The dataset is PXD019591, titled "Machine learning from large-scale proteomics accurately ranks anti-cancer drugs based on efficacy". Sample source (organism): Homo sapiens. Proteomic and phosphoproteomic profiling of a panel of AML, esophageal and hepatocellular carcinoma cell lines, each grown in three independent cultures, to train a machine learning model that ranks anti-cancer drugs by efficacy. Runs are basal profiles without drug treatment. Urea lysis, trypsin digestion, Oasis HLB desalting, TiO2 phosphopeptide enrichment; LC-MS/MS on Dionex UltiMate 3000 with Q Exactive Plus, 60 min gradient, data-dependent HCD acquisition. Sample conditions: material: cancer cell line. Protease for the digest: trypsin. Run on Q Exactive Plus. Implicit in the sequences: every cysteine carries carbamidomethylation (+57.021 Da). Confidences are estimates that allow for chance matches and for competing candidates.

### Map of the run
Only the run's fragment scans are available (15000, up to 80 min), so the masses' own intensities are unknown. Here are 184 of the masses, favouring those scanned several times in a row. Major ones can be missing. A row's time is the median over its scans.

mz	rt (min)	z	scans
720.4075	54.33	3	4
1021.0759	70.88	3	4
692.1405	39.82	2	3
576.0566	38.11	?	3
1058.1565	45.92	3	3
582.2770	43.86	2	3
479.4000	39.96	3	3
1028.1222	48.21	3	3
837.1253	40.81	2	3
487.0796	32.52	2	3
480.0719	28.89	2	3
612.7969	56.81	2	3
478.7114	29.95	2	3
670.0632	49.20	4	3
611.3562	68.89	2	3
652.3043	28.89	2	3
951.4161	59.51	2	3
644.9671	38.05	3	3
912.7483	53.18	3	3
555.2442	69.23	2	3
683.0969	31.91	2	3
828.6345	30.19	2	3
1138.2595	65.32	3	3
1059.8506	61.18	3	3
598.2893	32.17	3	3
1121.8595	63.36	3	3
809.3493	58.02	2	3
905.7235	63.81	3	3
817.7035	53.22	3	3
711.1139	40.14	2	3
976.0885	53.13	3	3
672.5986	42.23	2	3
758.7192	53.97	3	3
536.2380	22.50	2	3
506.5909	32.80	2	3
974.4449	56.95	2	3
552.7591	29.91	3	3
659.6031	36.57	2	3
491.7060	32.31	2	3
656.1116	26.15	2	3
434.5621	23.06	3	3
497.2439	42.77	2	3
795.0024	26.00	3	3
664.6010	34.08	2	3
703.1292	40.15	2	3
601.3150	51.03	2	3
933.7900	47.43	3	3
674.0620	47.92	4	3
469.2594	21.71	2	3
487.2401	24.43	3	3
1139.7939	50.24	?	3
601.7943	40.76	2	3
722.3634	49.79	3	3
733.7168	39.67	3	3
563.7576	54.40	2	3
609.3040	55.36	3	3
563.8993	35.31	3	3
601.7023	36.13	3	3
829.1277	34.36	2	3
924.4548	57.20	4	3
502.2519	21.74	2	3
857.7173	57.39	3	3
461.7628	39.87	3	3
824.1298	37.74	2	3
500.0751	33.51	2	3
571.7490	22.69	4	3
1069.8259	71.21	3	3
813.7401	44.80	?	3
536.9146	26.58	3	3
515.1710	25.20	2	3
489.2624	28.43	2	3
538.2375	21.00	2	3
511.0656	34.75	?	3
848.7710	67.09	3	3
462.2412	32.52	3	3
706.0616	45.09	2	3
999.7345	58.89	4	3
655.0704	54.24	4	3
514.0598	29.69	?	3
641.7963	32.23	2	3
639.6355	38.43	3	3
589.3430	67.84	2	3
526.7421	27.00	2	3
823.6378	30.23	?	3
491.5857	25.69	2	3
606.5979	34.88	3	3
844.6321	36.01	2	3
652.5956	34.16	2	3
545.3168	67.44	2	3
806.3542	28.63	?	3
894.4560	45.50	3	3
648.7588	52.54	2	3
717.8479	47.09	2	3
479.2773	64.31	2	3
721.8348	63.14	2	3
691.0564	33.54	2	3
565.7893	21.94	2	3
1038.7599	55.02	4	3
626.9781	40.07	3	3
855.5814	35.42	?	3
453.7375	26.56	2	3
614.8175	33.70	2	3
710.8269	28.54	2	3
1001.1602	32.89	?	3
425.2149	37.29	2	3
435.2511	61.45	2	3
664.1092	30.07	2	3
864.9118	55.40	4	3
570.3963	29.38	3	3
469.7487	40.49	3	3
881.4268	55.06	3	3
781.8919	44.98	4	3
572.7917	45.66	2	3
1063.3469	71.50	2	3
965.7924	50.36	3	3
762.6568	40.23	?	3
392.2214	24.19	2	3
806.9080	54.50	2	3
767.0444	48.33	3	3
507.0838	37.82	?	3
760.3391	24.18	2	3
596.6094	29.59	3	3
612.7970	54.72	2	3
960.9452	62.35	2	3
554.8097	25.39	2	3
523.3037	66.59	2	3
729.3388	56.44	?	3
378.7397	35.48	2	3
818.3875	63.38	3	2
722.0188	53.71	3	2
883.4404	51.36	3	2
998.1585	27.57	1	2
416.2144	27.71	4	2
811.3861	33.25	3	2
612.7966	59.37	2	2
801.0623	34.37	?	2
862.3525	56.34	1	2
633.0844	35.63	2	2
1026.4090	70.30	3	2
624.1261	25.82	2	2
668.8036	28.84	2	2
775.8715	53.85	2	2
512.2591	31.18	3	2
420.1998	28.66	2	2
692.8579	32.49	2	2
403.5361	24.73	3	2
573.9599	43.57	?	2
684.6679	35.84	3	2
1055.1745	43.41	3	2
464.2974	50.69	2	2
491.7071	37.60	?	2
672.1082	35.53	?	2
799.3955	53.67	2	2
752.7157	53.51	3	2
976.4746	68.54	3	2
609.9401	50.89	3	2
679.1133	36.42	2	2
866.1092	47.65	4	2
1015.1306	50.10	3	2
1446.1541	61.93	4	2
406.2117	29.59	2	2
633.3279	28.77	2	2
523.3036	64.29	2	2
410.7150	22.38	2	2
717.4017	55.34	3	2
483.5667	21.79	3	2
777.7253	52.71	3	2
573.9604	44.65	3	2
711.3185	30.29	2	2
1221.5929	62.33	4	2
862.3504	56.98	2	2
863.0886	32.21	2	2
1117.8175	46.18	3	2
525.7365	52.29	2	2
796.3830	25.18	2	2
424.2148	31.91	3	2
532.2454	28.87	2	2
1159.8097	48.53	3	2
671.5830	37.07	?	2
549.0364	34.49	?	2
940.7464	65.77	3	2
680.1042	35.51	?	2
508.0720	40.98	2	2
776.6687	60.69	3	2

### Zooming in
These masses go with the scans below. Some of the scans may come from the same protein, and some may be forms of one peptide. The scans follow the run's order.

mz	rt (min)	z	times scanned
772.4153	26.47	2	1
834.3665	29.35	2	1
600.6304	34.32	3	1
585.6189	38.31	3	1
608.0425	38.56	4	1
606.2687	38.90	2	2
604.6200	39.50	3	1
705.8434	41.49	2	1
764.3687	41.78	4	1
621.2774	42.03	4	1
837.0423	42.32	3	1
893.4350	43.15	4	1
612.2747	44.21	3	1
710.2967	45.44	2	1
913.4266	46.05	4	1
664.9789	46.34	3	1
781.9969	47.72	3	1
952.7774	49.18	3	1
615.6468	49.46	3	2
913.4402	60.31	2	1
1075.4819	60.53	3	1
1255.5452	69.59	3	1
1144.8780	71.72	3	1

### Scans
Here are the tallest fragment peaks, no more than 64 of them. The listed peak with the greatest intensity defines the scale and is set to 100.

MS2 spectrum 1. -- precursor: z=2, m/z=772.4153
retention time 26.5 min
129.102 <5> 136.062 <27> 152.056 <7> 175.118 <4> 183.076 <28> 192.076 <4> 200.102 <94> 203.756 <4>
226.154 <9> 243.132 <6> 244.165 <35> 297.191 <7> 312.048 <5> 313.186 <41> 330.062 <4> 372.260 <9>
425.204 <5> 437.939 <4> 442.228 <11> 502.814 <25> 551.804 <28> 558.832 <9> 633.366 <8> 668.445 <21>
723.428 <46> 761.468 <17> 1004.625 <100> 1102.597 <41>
Peak labels: 244.165 y2 +PK, 372.260 y3 +K, 668.445 y6 +PAK, 1102.597 y10, 551.804 y10^2+, 200.102 b2 +AQ, 313.186 b3 +L, 442.228 b4 +E, 129.102 y1-H2O, 226.154 y2-H2O, 1004.625 y10-H3PO4, 502.814 y10-H3PO4^2+, 183.076 b2-NH3, 425.204 b4-NH3, 723.428 precursor-H3PO4^2+, 243.132 LE internal, 297.191 PAK internal
Candidates, best first:
- AQLEPVAS(ph)PAKKPK (prob. 90%)
Protein: Plectin (PLEC, Q15149)

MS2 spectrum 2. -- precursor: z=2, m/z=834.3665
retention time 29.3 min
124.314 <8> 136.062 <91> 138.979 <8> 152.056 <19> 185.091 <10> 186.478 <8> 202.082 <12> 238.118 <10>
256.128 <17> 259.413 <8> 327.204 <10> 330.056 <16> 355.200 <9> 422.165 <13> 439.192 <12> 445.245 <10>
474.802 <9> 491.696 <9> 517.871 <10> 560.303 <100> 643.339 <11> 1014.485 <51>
Peak labels: 560.303 y6, 202.082 b2 +SN, 445.245 y5-H2O, 643.339 y7-H3PO4, 1014.485 y11-H3PO4, 439.192 b5-H2O, 185.091 PS internal, 238.118 PSA-H2O internal, 256.128 PSA internal, 355.200 PSAV internal
Candidates, best first:
- SNPSAVAGNET(ph)PGASTK (prob. 90%)
Protein: Tight junction protein 2 (TJP2, Q9UDY2)

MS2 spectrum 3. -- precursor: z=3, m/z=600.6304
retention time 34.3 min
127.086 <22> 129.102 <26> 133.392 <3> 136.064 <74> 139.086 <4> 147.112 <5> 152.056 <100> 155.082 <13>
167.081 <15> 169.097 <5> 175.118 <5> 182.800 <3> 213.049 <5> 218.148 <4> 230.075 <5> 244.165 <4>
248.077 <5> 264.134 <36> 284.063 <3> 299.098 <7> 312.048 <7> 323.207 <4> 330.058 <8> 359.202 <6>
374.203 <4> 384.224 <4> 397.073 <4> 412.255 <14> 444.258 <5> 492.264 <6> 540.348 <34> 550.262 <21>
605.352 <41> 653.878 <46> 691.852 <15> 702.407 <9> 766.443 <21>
Peak labels: 147.112 y1 +K, 218.148 y2 +A, 540.348 y5 +PPK, 766.443 y7 +PE, 605.352 y11^2+, 653.878 y12^2+ +P, 702.407 y13^2+ +P, 230.075 b2 +DN, 397.073 b3 +S(ph), 129.102 y1-H2O, 213.049 b2-NH3, 299.098 b3-H3PO4, 323.207 PPK internal, 444.258 PAFK internal
Candidates, best first:
- DNS(ph)PPPAFKPEPPKAK (prob. 99%)
Protein: Tight junction protein 2 (TJP2, Q9UDY2)

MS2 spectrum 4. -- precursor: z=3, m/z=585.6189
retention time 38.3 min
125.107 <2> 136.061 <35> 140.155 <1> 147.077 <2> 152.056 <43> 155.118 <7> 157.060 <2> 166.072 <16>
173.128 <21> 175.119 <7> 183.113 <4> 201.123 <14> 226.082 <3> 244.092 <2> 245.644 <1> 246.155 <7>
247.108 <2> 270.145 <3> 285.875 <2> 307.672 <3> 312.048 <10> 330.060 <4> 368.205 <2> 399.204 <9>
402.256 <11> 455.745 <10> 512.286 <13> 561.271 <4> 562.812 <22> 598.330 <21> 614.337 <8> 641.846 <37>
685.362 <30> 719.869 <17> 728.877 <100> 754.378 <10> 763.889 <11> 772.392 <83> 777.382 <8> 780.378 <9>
Peak labels: 175.119 y1 +R, 246.155 y2 +A, 402.256 y3 +R, 614.337 y5 +PD, 307.672 y5^2+, 561.271 y9^2+, 201.123 b2 +LS, 399.204 y7-H3PO4^2+, 455.745 y8-H3PO4^2+, 512.286 y9-H3PO4^2+, 562.812 y10-H3PO4^2+, 598.330 y11-H3PO4^2+, 641.846 y12-H3PO4^2+, 685.362 y13-H3PO4^2+, 728.877 y14-H3PO4^2+, 772.392 y15-H3PO4^2+, 183.113 b2-H2O, 270.145 b3-H2O, 173.128 a2
Candidates, best first:
- LSSSSATLLNS(ph)PDRAR (prob. 99%)
Protein: Ensconsin (MAP7, Q14244)

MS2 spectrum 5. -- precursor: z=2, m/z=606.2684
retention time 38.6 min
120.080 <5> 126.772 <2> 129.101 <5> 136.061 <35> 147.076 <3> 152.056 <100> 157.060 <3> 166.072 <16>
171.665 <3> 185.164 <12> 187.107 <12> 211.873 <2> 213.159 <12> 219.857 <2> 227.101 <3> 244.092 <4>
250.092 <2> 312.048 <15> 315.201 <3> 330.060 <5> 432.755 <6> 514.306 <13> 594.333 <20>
Peak labels: none made
Candidates, best first: no reliable match

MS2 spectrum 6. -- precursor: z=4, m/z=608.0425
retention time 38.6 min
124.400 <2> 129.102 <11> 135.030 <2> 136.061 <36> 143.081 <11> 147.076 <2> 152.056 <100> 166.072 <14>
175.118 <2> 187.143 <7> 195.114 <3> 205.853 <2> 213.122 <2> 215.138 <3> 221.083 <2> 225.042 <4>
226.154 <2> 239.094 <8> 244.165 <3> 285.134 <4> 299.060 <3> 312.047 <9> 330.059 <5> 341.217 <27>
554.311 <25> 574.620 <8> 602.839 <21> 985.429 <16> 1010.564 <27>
Peak labels: 244.165 y2 +PK, 341.217 y3 +P, 1010.564 y9, 554.311 y10^2+ +P, 602.839 y11^2+ +P, 143.081 b2 +AA, 129.102 y1-H2O, 226.154 y2-H2O
Candidates, best first:
- AASSDQLRDNS(ph)PPPAFKPEPPK (prob. 55%)
- AAS(ph)SDQLRDNSPPPAFKPEPPK (prob. 15%)
- AASS(ph)DQLRDNSPPPAFKPEPPK (prob. 15%)
The site of the modification is ambiguous.
Protein: Tight junction protein 2 (TJP2, Q9UDY2)

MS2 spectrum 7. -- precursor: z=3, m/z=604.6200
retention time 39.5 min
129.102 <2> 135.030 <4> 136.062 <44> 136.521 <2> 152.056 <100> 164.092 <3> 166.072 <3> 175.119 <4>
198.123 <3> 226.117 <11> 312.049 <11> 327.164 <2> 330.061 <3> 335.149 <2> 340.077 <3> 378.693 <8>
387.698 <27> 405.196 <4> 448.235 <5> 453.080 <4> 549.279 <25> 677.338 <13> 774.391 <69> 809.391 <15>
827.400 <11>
Peak labels: 175.119 y1 +R, 335.149 y2 +C, 448.235 y3 +I, 549.279 y4 +T, 677.338 y5 +Q, 774.391 y6 +P, 387.698 y6^2+, 378.693 y6-H2O^2+, 827.400 b8-H3PO4, 198.123 PQ-CO internal, 226.117 PQ internal, 327.164 PQT internal
Candidates, best first:
- LRGQSTDS(ph)LPQTICR (prob. 40%)
- LRGQS(ph)TDSLPQTICR (prob. 30%)
- LRGQST(ph)DSLPQTICR (prob. 25%)
The site of the modification is ambiguous.
Protein: FERM domain-containing protein 6 (FRMD6, Q96NE9)

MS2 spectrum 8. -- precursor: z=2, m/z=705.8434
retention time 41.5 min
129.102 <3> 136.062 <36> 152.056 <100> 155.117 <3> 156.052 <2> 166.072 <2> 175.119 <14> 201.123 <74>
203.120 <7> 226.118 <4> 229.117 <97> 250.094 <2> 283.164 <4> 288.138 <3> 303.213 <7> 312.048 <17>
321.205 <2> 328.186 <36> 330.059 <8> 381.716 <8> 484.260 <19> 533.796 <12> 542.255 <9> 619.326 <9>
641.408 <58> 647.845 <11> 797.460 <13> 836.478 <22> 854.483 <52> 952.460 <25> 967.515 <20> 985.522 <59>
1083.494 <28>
Peak labels: 175.119 y1 +R, 303.213 y2 +K, 641.408 y5 +PQL, 952.460 y8 +GSS(ph), 1083.494 y9 +M, 542.255 y9^2+, 229.117 b2 +DL, 328.186 b3 +V, 797.460 y7-H3PO4, 854.483 y8-H3PO4, 985.522 y9-H3PO4, 201.123 a2, 226.118 PQ internal, 288.138 VMG internal
Candidates, best first:
- DLVMGSS(ph)PQLKR (prob. 90%)
- DLVMGS(ph)SPQLKR (prob. 10%)
The site of the modification is ambiguous.
Protein: Ankyrin repeat domain-containing protein SOWAHC (SOWAHC, Q53LP3)

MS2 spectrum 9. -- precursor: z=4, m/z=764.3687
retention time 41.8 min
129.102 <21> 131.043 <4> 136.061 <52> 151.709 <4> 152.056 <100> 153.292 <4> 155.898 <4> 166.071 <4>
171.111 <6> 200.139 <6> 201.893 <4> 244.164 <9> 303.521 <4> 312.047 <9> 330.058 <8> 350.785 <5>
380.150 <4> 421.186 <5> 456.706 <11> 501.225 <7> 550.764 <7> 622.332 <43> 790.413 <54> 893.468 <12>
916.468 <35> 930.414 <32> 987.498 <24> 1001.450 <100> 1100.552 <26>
Peak labels: 244.164 y2 +PK, 622.332 y6, 790.413 y8 +PA, 930.414 b10, 1001.450 b11 +A, 501.225 b11^2+, 550.764 b12^2+ +V, 129.102 y1-H2O, 916.468 y10-H3PO4, 987.498 y11-H3PO4, 893.468 y20-H3PO4^2+, 421.186 b9-H2O^2+, 456.706 b10-H2O^2+, 171.111 AV internal
Candidates, best first:
- KVDEGAGDSAAVASGGAQTLALAGS(ph)PAPSGHPK (prob. 90%)
Protein: Opioid growth factor receptor (OGFR, Q9NZT2)

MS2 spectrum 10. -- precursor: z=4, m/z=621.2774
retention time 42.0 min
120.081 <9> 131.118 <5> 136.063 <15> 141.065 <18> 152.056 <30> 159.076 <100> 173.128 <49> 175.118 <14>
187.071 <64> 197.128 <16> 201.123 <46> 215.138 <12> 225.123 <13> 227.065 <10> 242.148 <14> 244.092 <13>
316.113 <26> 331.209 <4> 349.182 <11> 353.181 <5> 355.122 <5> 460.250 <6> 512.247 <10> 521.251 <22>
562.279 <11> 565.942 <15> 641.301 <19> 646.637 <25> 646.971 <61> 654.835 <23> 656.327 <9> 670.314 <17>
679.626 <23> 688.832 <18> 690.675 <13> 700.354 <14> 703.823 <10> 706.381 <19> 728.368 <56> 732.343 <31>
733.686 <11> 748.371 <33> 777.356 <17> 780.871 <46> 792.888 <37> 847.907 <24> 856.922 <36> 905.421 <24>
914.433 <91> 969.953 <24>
Peak labels: 175.118 y1 +R, 349.182 y3 +SS, 512.247 y4 +Y, 670.314 y6 +GT, 703.823 y12^2+, 777.356 y13^2+ +F, 187.071 b2 +DA, 316.113 b3 +E, 562.279 y10-H3PO4^2+, 654.835 y12-H3PO4^2+, 728.368 y13-H3PO4^2+, 792.888 y14-H3PO4^2+, 856.922 y15-H3PO4^2+, 914.433 y16-H3PO4^2+, 159.076 a2, 242.148 LQ internal, 244.092 QD internal, 120.081 immonium F
Candidates, best first:
- DAELQDQEFGKRDS(ph)LGTYSSR (prob. 98%)
Protein: 182 kDa tankyrase-1-binding protein (TNKS1BP1, Q9C0C2)

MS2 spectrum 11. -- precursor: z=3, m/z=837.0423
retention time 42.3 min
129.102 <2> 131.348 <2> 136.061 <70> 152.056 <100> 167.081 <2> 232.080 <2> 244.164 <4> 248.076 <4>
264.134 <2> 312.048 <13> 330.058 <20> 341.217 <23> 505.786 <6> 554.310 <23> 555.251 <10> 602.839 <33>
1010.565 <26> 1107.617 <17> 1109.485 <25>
Peak labels: 244.164 y2 +PK, 341.217 y3 +P, 1010.565 y9, 505.786 y9^2+, 1107.617 y10 +P, 554.310 y10^2+, 602.839 y11^2+ +P, 129.102 y1-H2O
Candidates, best first:
- AAS(ph)SDQLRDNS(ph)PPPAFKPEPPK (prob. 25%)
- AASS(ph)DQLRDNS(ph)PPPAFKPEPPK (prob. 25%)
- AAS(ph)S(ph)DQLRDNSPPPAFKPEPPK (prob. 5%)
The site of the modification is ambiguous.
Protein: Tight junction protein 2 (TJP2, Q9UDY2), if the peptide is right

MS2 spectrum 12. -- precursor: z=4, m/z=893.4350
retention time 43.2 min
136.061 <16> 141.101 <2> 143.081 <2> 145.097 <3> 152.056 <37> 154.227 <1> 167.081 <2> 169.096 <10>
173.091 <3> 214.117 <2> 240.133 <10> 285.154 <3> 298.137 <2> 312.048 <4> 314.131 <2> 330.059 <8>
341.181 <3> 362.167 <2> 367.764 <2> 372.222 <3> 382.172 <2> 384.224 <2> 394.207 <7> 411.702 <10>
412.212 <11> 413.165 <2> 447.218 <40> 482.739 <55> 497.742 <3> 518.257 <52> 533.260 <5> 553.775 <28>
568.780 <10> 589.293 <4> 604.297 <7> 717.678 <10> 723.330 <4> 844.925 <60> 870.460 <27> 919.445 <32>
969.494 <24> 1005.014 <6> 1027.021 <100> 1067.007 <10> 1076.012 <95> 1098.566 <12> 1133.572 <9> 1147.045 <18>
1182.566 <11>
Peak labels: 919.445 y16^2+, 1076.012 y19^2+ +PSE, 717.678 y19^3+, 1147.045 y21^2+ +AA, 1182.566 y22^2+ +A, 173.091 b2 +TA, 341.181 b4 +PA, 412.212 b5 +A, 870.460 y16-H3PO4^2+, 1027.021 y19-H3PO4^2+, 1067.007 y19-H2O^2+, 394.207 b5-H2O, 145.097 a2, 384.224 a5, 141.101 AP-CO internal, 143.081 AA internal, 169.096 AP internal, 214.117 AAA internal, 240.133 APA internal, 285.154 AAAA internal, 298.137 PAE internal, 314.131 PSE internal, 413.165 PAED internal
Candidates, best first:
- TAPAAPAEDAVAAAAAAPSEPSEPSRPS(ph)PQPKPRTP (prob. 20%)
- TAPAAPAEDAVAAAAAAPSEPSEPSRPSPQPKPRT(ph)P (prob. 20%)
- TAPAAPAEDAVAAAAAAPSEPS(ph)EPSRPSPQPKPRTP (prob. 10%)
- TAPAAPAEDAVAAAAAAPSEPSEPS(ph)RPSPQPKPRTP (prob. 5%)
The site of the modification is ambiguous.
Protein: Pleckstrin homology-like domain family A member 2 (PHLDA2, Q53GA4), if the peptide is right

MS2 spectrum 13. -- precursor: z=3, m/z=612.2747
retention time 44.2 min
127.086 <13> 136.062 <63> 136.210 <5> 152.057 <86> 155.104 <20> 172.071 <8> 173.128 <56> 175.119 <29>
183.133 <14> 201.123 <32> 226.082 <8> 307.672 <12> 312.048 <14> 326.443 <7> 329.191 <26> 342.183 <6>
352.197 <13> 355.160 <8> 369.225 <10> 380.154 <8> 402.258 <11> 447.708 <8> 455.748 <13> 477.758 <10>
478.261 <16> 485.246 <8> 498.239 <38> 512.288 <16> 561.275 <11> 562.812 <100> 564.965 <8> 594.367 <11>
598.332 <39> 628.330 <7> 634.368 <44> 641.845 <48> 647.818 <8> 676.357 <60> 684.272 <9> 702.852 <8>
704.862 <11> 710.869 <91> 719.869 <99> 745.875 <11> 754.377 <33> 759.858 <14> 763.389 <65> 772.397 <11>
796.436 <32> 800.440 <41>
Relative to scan 4, this peptide measures about 79.97 Da heavier. The peaks in common include that scan's b2, y1, y3, y5^2+ and y9^2+.
Peak labels: 175.119 y1 +R, 402.258 y3 +RA, 307.672 y5^2+ +PD, 561.275 y9^2+, 201.123 b2 +LS, 342.183 y6-H3PO4^2+, 455.748 y8-H3PO4^2+, 512.288 y9-H3PO4^2+, 562.812 y10-H3PO4^2+, 598.332 y11-H3PO4^2+, 641.845 y12-H3PO4^2+, 173.128 a2
Candidates, best first:
- LSS(ph)SSATLLNS(ph)PDRAR (prob. 60%)
- LSSS(ph)SATLLNS(ph)PDRAR (prob. 30%)
- LS(ph)SSSATLLNS(ph)PDRAR (prob. 5%)
The site of the modification is ambiguous.
Protein: Ensconsin (MAP7, Q14244)

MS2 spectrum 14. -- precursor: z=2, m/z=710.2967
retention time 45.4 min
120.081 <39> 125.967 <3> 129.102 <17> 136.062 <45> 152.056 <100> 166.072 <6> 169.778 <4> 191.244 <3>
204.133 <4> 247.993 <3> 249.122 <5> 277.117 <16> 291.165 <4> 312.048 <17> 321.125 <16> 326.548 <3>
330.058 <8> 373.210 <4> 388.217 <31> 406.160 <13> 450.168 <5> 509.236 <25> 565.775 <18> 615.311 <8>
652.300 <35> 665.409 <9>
Peak labels: 204.133 y2 +GK, 291.165 y3 +S, 388.217 y4 +P, 321.125 b2 +(ac)-MF, 450.168 b3 +E, 129.102 y1-H2O, 615.311 y7-H3PO4, 406.160 FEE internal, 120.081 immonium F
Candidates, best first:
- (ac)-MFEEKASS(ph)PSGK (prob. 70%)
- (ac)-MFEEKAS(ph)SPSGK (prob. 30%)
The site of the modification is ambiguous.
Protein: Threonine--tRNA ligase 1, cytoplasmic (TARS1, P26639)

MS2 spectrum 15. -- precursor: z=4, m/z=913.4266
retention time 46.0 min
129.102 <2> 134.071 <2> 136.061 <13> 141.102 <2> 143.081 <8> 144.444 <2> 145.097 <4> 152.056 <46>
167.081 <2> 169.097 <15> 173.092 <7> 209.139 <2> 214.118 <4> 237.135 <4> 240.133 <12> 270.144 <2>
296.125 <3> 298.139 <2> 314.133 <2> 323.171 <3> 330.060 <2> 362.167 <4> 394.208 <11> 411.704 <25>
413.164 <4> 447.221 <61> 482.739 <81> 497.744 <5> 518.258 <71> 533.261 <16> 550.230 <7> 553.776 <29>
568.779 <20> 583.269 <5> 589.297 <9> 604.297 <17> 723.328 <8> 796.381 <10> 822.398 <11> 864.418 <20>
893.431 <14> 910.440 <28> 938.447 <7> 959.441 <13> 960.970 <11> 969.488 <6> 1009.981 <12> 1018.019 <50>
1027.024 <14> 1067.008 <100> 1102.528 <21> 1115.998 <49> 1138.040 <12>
Peak labels: 550.230 y4, 959.441 y16^2+, 1115.998 y19^2+ +PSE, 173.092 b2 +TA, 270.144 b3 +P, 910.440 y16-H3PO4^2+, 1067.008 y19-H3PO4^2+, 1102.528 y20-H3PO4^2+, 1138.040 y21-H3PO4^2+, 323.171 b4-H2O, 394.208 b5-H2O, 145.097 a2, 214.118 AAA internal, 240.133 APA internal, 296.125 PSE-H2O internal, 298.139 PAE internal, 314.133 PSE internal, 413.164 PAED internal, 583.269 PAEDAV internal
Candidates, best first:
- TAPAAPAEDAVAAAAAAPSEPSEPSRPS(ph)PQPKPRT(ph)P (prob. 25%)
- TAPAAPAEDAVAAAAAAPSEPS(ph)EPSRPSPQPKPRT(ph)P (prob. 15%)
- TAPAAPAEDAVAAAAAAPSEPSEPS(ph)RPSPQPKPRT(ph)P (prob. 5%)
- TAPAAPAEDAVAAAAAAPSEPS(ph)EPSRPS(ph)PQPKPRTP (prob. 5%)
The site of the modification is ambiguous.
Protein: Pleckstrin homology-like domain family A member 2 (PHLDA2, Q53GA4), if the peptide is right

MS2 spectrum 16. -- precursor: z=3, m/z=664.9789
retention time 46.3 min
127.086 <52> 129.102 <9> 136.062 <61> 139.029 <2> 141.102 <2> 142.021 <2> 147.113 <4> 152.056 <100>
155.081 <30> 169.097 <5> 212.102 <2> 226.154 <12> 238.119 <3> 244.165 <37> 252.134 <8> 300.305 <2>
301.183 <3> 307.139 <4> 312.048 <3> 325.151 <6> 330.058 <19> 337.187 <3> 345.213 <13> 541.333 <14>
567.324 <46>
Peak labels: 147.113 y1 +K, 244.165 y2 +P, 345.213 y3 +T, 541.333 y5 +PV, 155.081 b2 +GP, 252.134 b3 +P, 129.102 y1-H2O, 226.154 y2-H2O, 127.086 a2, 337.187 PAPA internal
Candidates, best first:
- GPPASS(ph)PAPAPKFS(ph)PVTPK (prob. 65%)
- GPPAS(ph)SPAPAPKFS(ph)PVTPK (prob. 25%)
The site of the modification is ambiguous.
Protein: Zyxin (ZYX, Q15942)

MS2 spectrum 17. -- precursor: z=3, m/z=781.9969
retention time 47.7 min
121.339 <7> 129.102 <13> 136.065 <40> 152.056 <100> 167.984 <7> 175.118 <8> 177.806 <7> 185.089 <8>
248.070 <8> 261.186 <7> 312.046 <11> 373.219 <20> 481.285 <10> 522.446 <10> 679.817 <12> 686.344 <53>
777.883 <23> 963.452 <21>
Peak labels: 175.118 y1 +R, 373.219 y3 +PT, 686.344 y6 +PSE, 963.452 y9 +GGY, 248.070 b2 +SC, 679.817 y13-H3PO4^2+, 777.883 y15-H3PO4^2+
Candidates, best first:
- SCDELSPVS(ph)PTQGGYPSEPTR (prob. 75%)
- SCDELSPVSPT(ph)QGGYPSEPTR (prob. 15%)
The site of the modification is ambiguous.
Protein: Protein TANC2 (TANC2, Q9HCD6)

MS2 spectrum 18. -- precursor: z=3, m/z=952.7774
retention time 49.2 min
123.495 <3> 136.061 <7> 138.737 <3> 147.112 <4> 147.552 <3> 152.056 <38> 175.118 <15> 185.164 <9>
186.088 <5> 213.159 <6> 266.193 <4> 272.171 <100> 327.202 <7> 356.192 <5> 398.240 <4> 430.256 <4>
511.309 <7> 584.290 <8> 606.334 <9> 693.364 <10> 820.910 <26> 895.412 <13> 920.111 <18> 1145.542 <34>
Peak labels: 175.118 y1 +R, 272.171 y2 +P, 213.159 b2 +VI, 327.202 b3 +N, 398.240 b4 +A, 606.334 b6 +AH, 693.364 b7 +S, 511.309 y4-H3PO4, 584.290 y10-H3PO4^2+, 820.910 y15-H3PO4^2+, 185.164 a2, 186.088 NA internal
Candidates, best first:
- VINAAHSFYNGTTTLPISDEDRT(ph)PR as its M+1 isotope (prob. 80%)
- VINAAHSFYNGTTTLPIS(ph)DEDRTPR as its M+1 isotope (prob. 10%)
The site of the modification is ambiguous.
Protein: GMP synthase [glutamine-hydrolyzing] (GMPS, P49915)

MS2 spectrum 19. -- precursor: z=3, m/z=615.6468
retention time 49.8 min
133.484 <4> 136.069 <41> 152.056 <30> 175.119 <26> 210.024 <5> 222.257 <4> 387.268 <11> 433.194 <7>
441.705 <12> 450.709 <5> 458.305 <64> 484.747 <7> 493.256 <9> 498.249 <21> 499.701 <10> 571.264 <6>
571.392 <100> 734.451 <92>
Peak labels: 175.119 y1 +R, 387.268 y3 +VL, 458.305 y4 +A, 571.392 y5 +L, 734.451 y6 +Y, 499.701 b8^2+, 450.709 b8-H3PO4^2+
Candidates, best first:
- KRTS(ph)SEDNLYLAVLR (prob. 35%)
- KRTSS(ph)EDNLYLAVLR (prob. 35%)
- KRT(ph)SSEDNLYLAVLR (prob. 20%)
The site of the modification is ambiguous.
Protein: Isoform 4 of Plectin (PLEC, Q15149-4)

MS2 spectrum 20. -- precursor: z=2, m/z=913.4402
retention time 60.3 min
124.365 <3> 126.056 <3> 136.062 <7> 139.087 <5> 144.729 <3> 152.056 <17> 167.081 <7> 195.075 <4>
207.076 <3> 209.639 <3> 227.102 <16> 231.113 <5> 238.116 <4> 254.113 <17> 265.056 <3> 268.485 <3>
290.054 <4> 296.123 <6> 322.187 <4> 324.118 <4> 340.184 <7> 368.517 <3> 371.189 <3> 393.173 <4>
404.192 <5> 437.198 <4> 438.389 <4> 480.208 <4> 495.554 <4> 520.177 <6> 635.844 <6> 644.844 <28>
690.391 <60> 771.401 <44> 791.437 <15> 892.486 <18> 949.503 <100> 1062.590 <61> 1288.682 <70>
Peak labels: 322.187 y2 +FR, 690.391 y6, 791.437 y7 +T, 892.486 y8 +T, 949.503 y9 +G, 1062.590 y10 +L, 1288.682 y12 +PE, 644.844 y12^2+, 371.189 b4, 635.844 y12-H2O^2+, 771.401 y15-H3PO4^2+, 520.177 b5-H2O, 227.102 PE internal, 265.056 PS(ph) internal, 340.184 PEL internal
Candidates, best first:
- VSSPS(ph)PELGTTPASIFR (prob. 70%)
- VSS(ph)PSPELGTTPASIFR (prob. 25%)
The site of the modification is ambiguous.
Protein: GAS2-like protein 1 (GAS2L1, Q99501)

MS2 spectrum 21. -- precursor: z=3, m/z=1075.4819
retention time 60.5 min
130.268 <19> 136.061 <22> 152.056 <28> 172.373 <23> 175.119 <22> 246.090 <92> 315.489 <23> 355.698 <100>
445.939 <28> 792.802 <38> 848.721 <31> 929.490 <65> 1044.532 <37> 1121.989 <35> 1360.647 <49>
Peak labels: 175.119 y1 +R, 929.490 y8, 1044.532 y9 +D, 1360.647 y12 +GQM, 246.090 b2 +NM
Candidates, best first:
- NMAPGAVCS(ph)PGESKELGVGQMDWGNNLGLR (prob. 45%)
- NMAPGAVCSPGES(ph)KELGVGQMDWGNNLGLR (prob. 10%)
The site of the modification is ambiguous.
Protein: 182 kDa tankyrase-1-binding protein (TNKS1BP1, Q9C0C2), if the peptide is right

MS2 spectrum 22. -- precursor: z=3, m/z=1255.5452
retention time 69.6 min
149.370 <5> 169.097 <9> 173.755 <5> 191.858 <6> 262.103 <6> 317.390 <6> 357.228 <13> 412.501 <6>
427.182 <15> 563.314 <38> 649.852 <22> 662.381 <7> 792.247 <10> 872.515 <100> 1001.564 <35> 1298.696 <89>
Peak labels: 563.314 y5, 662.381 y6 +V, 872.515 y8 +PL, 1001.564 y9 +E, 1298.696 y12 +PAE, 649.852 y12^2+, 169.097 PA internal, 427.182 EPAE internal
Candidates, best first:
- LIS(ph)DFEDTDGEGGAYTDNELDEPAEEPLVSSITR (prob. 20%)
- LISDFEDTDGEGGAY(ph)TDNELDEPAEEPLVSSITR (prob. 15%)
- LISDFEDT(ph)DGEGGAYTDNELDEPAEEPLVSSITR (prob. 10%)
- LISDFEDTDGEGGAYT(ph)DNELDEPAEEPLVSSITR (prob. 10%)
The site of the modification is ambiguous.
Protein: Tight junction protein 2 (TJP2, Q9UDY2), if the peptide is right

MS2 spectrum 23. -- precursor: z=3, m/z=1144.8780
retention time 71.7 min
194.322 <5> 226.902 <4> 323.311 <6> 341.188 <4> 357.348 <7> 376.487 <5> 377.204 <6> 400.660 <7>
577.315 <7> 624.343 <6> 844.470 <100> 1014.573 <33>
Peak labels: 377.204 y3 +ETK, 577.315 y5 +VT, 844.470 y8 +PVA
Candidates, best first:
- NYGSSSSEVSADSVFPLQS(ph)VVDRPPVAVTETK (prob. 10%)
- NYGSSSSEVSADS(ph)VFPLQSVVDRPPVAVTETK (prob. 5%)
- NYGSSSSEVS(ph)ADSVFPLQSVVDRPPVAVTETK (prob. 5%)
- NYGSSSS(ph)EVSADSVFPLQSVVDRPPVAVTETK (prob. 5%)
The site of the modification is ambiguous.
Protein: DBF4-type zinc finger-containing protein 2 (ZDBF2, Q9HCK1), if the peptide is right

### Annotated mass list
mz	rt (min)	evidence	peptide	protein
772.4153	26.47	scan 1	AQLEPVAS(ph)PAKKPK	PLEC
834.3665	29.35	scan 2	SNPSAVAGNET(ph)PGASTK	TJP2
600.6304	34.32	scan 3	DNS(ph)PPPAFKPEPPKAK	TJP2
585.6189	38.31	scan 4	LSSSSATLLNS(ph)PDRAR	MAP7
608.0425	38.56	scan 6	AASSDQLRDNS(ph)PPPAFKPEPPK (site uncertain)	TJP2
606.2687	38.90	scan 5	unassigned	-
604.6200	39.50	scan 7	LRGQSTDS(ph)LPQTICR (site uncertain)	FRMD6
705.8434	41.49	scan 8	DLVMGSS(ph)PQLKR (site uncertain)	SOWAHC
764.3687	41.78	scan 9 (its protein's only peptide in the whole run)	KVDEGAGDSAAVASGGAQTLALAGS(ph)PAPSGHPK	OGFR (rests on one peptide)
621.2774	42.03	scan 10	DAELQDQEFGKRDS(ph)LGTYSSR	TNKS1BP1
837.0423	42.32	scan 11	AAS(ph)SDQLRDNS(ph)PPPAFKPEPPK (only a guess)	TJP2, if the peptide is right
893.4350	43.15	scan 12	TAPAAPAEDAVAAAAAAPSEPSEPSRPS(ph)PQPKPRTP (only a guess)	PHLDA2, if the peptide is right
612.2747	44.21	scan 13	LSS(ph)SSATLLNS(ph)PDRAR (site uncertain)	MAP7
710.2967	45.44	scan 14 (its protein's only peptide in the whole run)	(ac)-MFEEKASS(ph)PSGK (site uncertain)	TARS1 (rests on one peptide)
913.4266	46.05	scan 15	TAPAAPAEDAVAAAAAAPSEPSEPSRPS(ph)PQPKPRT(ph)P (only a guess)	PHLDA2, if the peptide is right
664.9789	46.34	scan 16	GPPASS(ph)PAPAPKFS(ph)PVTPK (site uncertain)	ZYX
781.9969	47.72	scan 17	SCDELSPVS(ph)PTQGGYPSEPTR (site uncertain)	TANC2
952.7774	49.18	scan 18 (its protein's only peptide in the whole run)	VINAAHSFYNGTTTLPISDEDRT(ph)PR as its M+1 isotope (site uncertain)	GMPS (rests on one peptide)
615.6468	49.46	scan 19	KRTS(ph)SEDNLYLAVLR (site uncertain)	PLEC
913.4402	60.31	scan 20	VSSPS(ph)PELGTTPASIFR (site uncertain)	GAS2L1
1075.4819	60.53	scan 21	NMAPGAVCS(ph)PGESKELGVGQMDWGNNLGLR (only a guess)	TNKS1BP1, if the peptide is right
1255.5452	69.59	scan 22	LIS(ph)DFEDTDGEGGAYTDNELDEPAEEPLVSSITR (only a guess)	TJP2, if the peptide is right
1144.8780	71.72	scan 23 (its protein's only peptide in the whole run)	NYGSSSSEVSADSVFPLQS(ph)VVDRPPVAVTETK (only a guess)	ZDBF2, if the peptide is right (rests on one peptide)

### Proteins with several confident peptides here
- Scans 2, 3 and 6: 3 peptides of Tight junction protein 2 (TJP2, Q9UDY2). These scans cover residues 976-999 and 1017-1033 of its 1190 residues. Scans 11 and 22 may belong here too.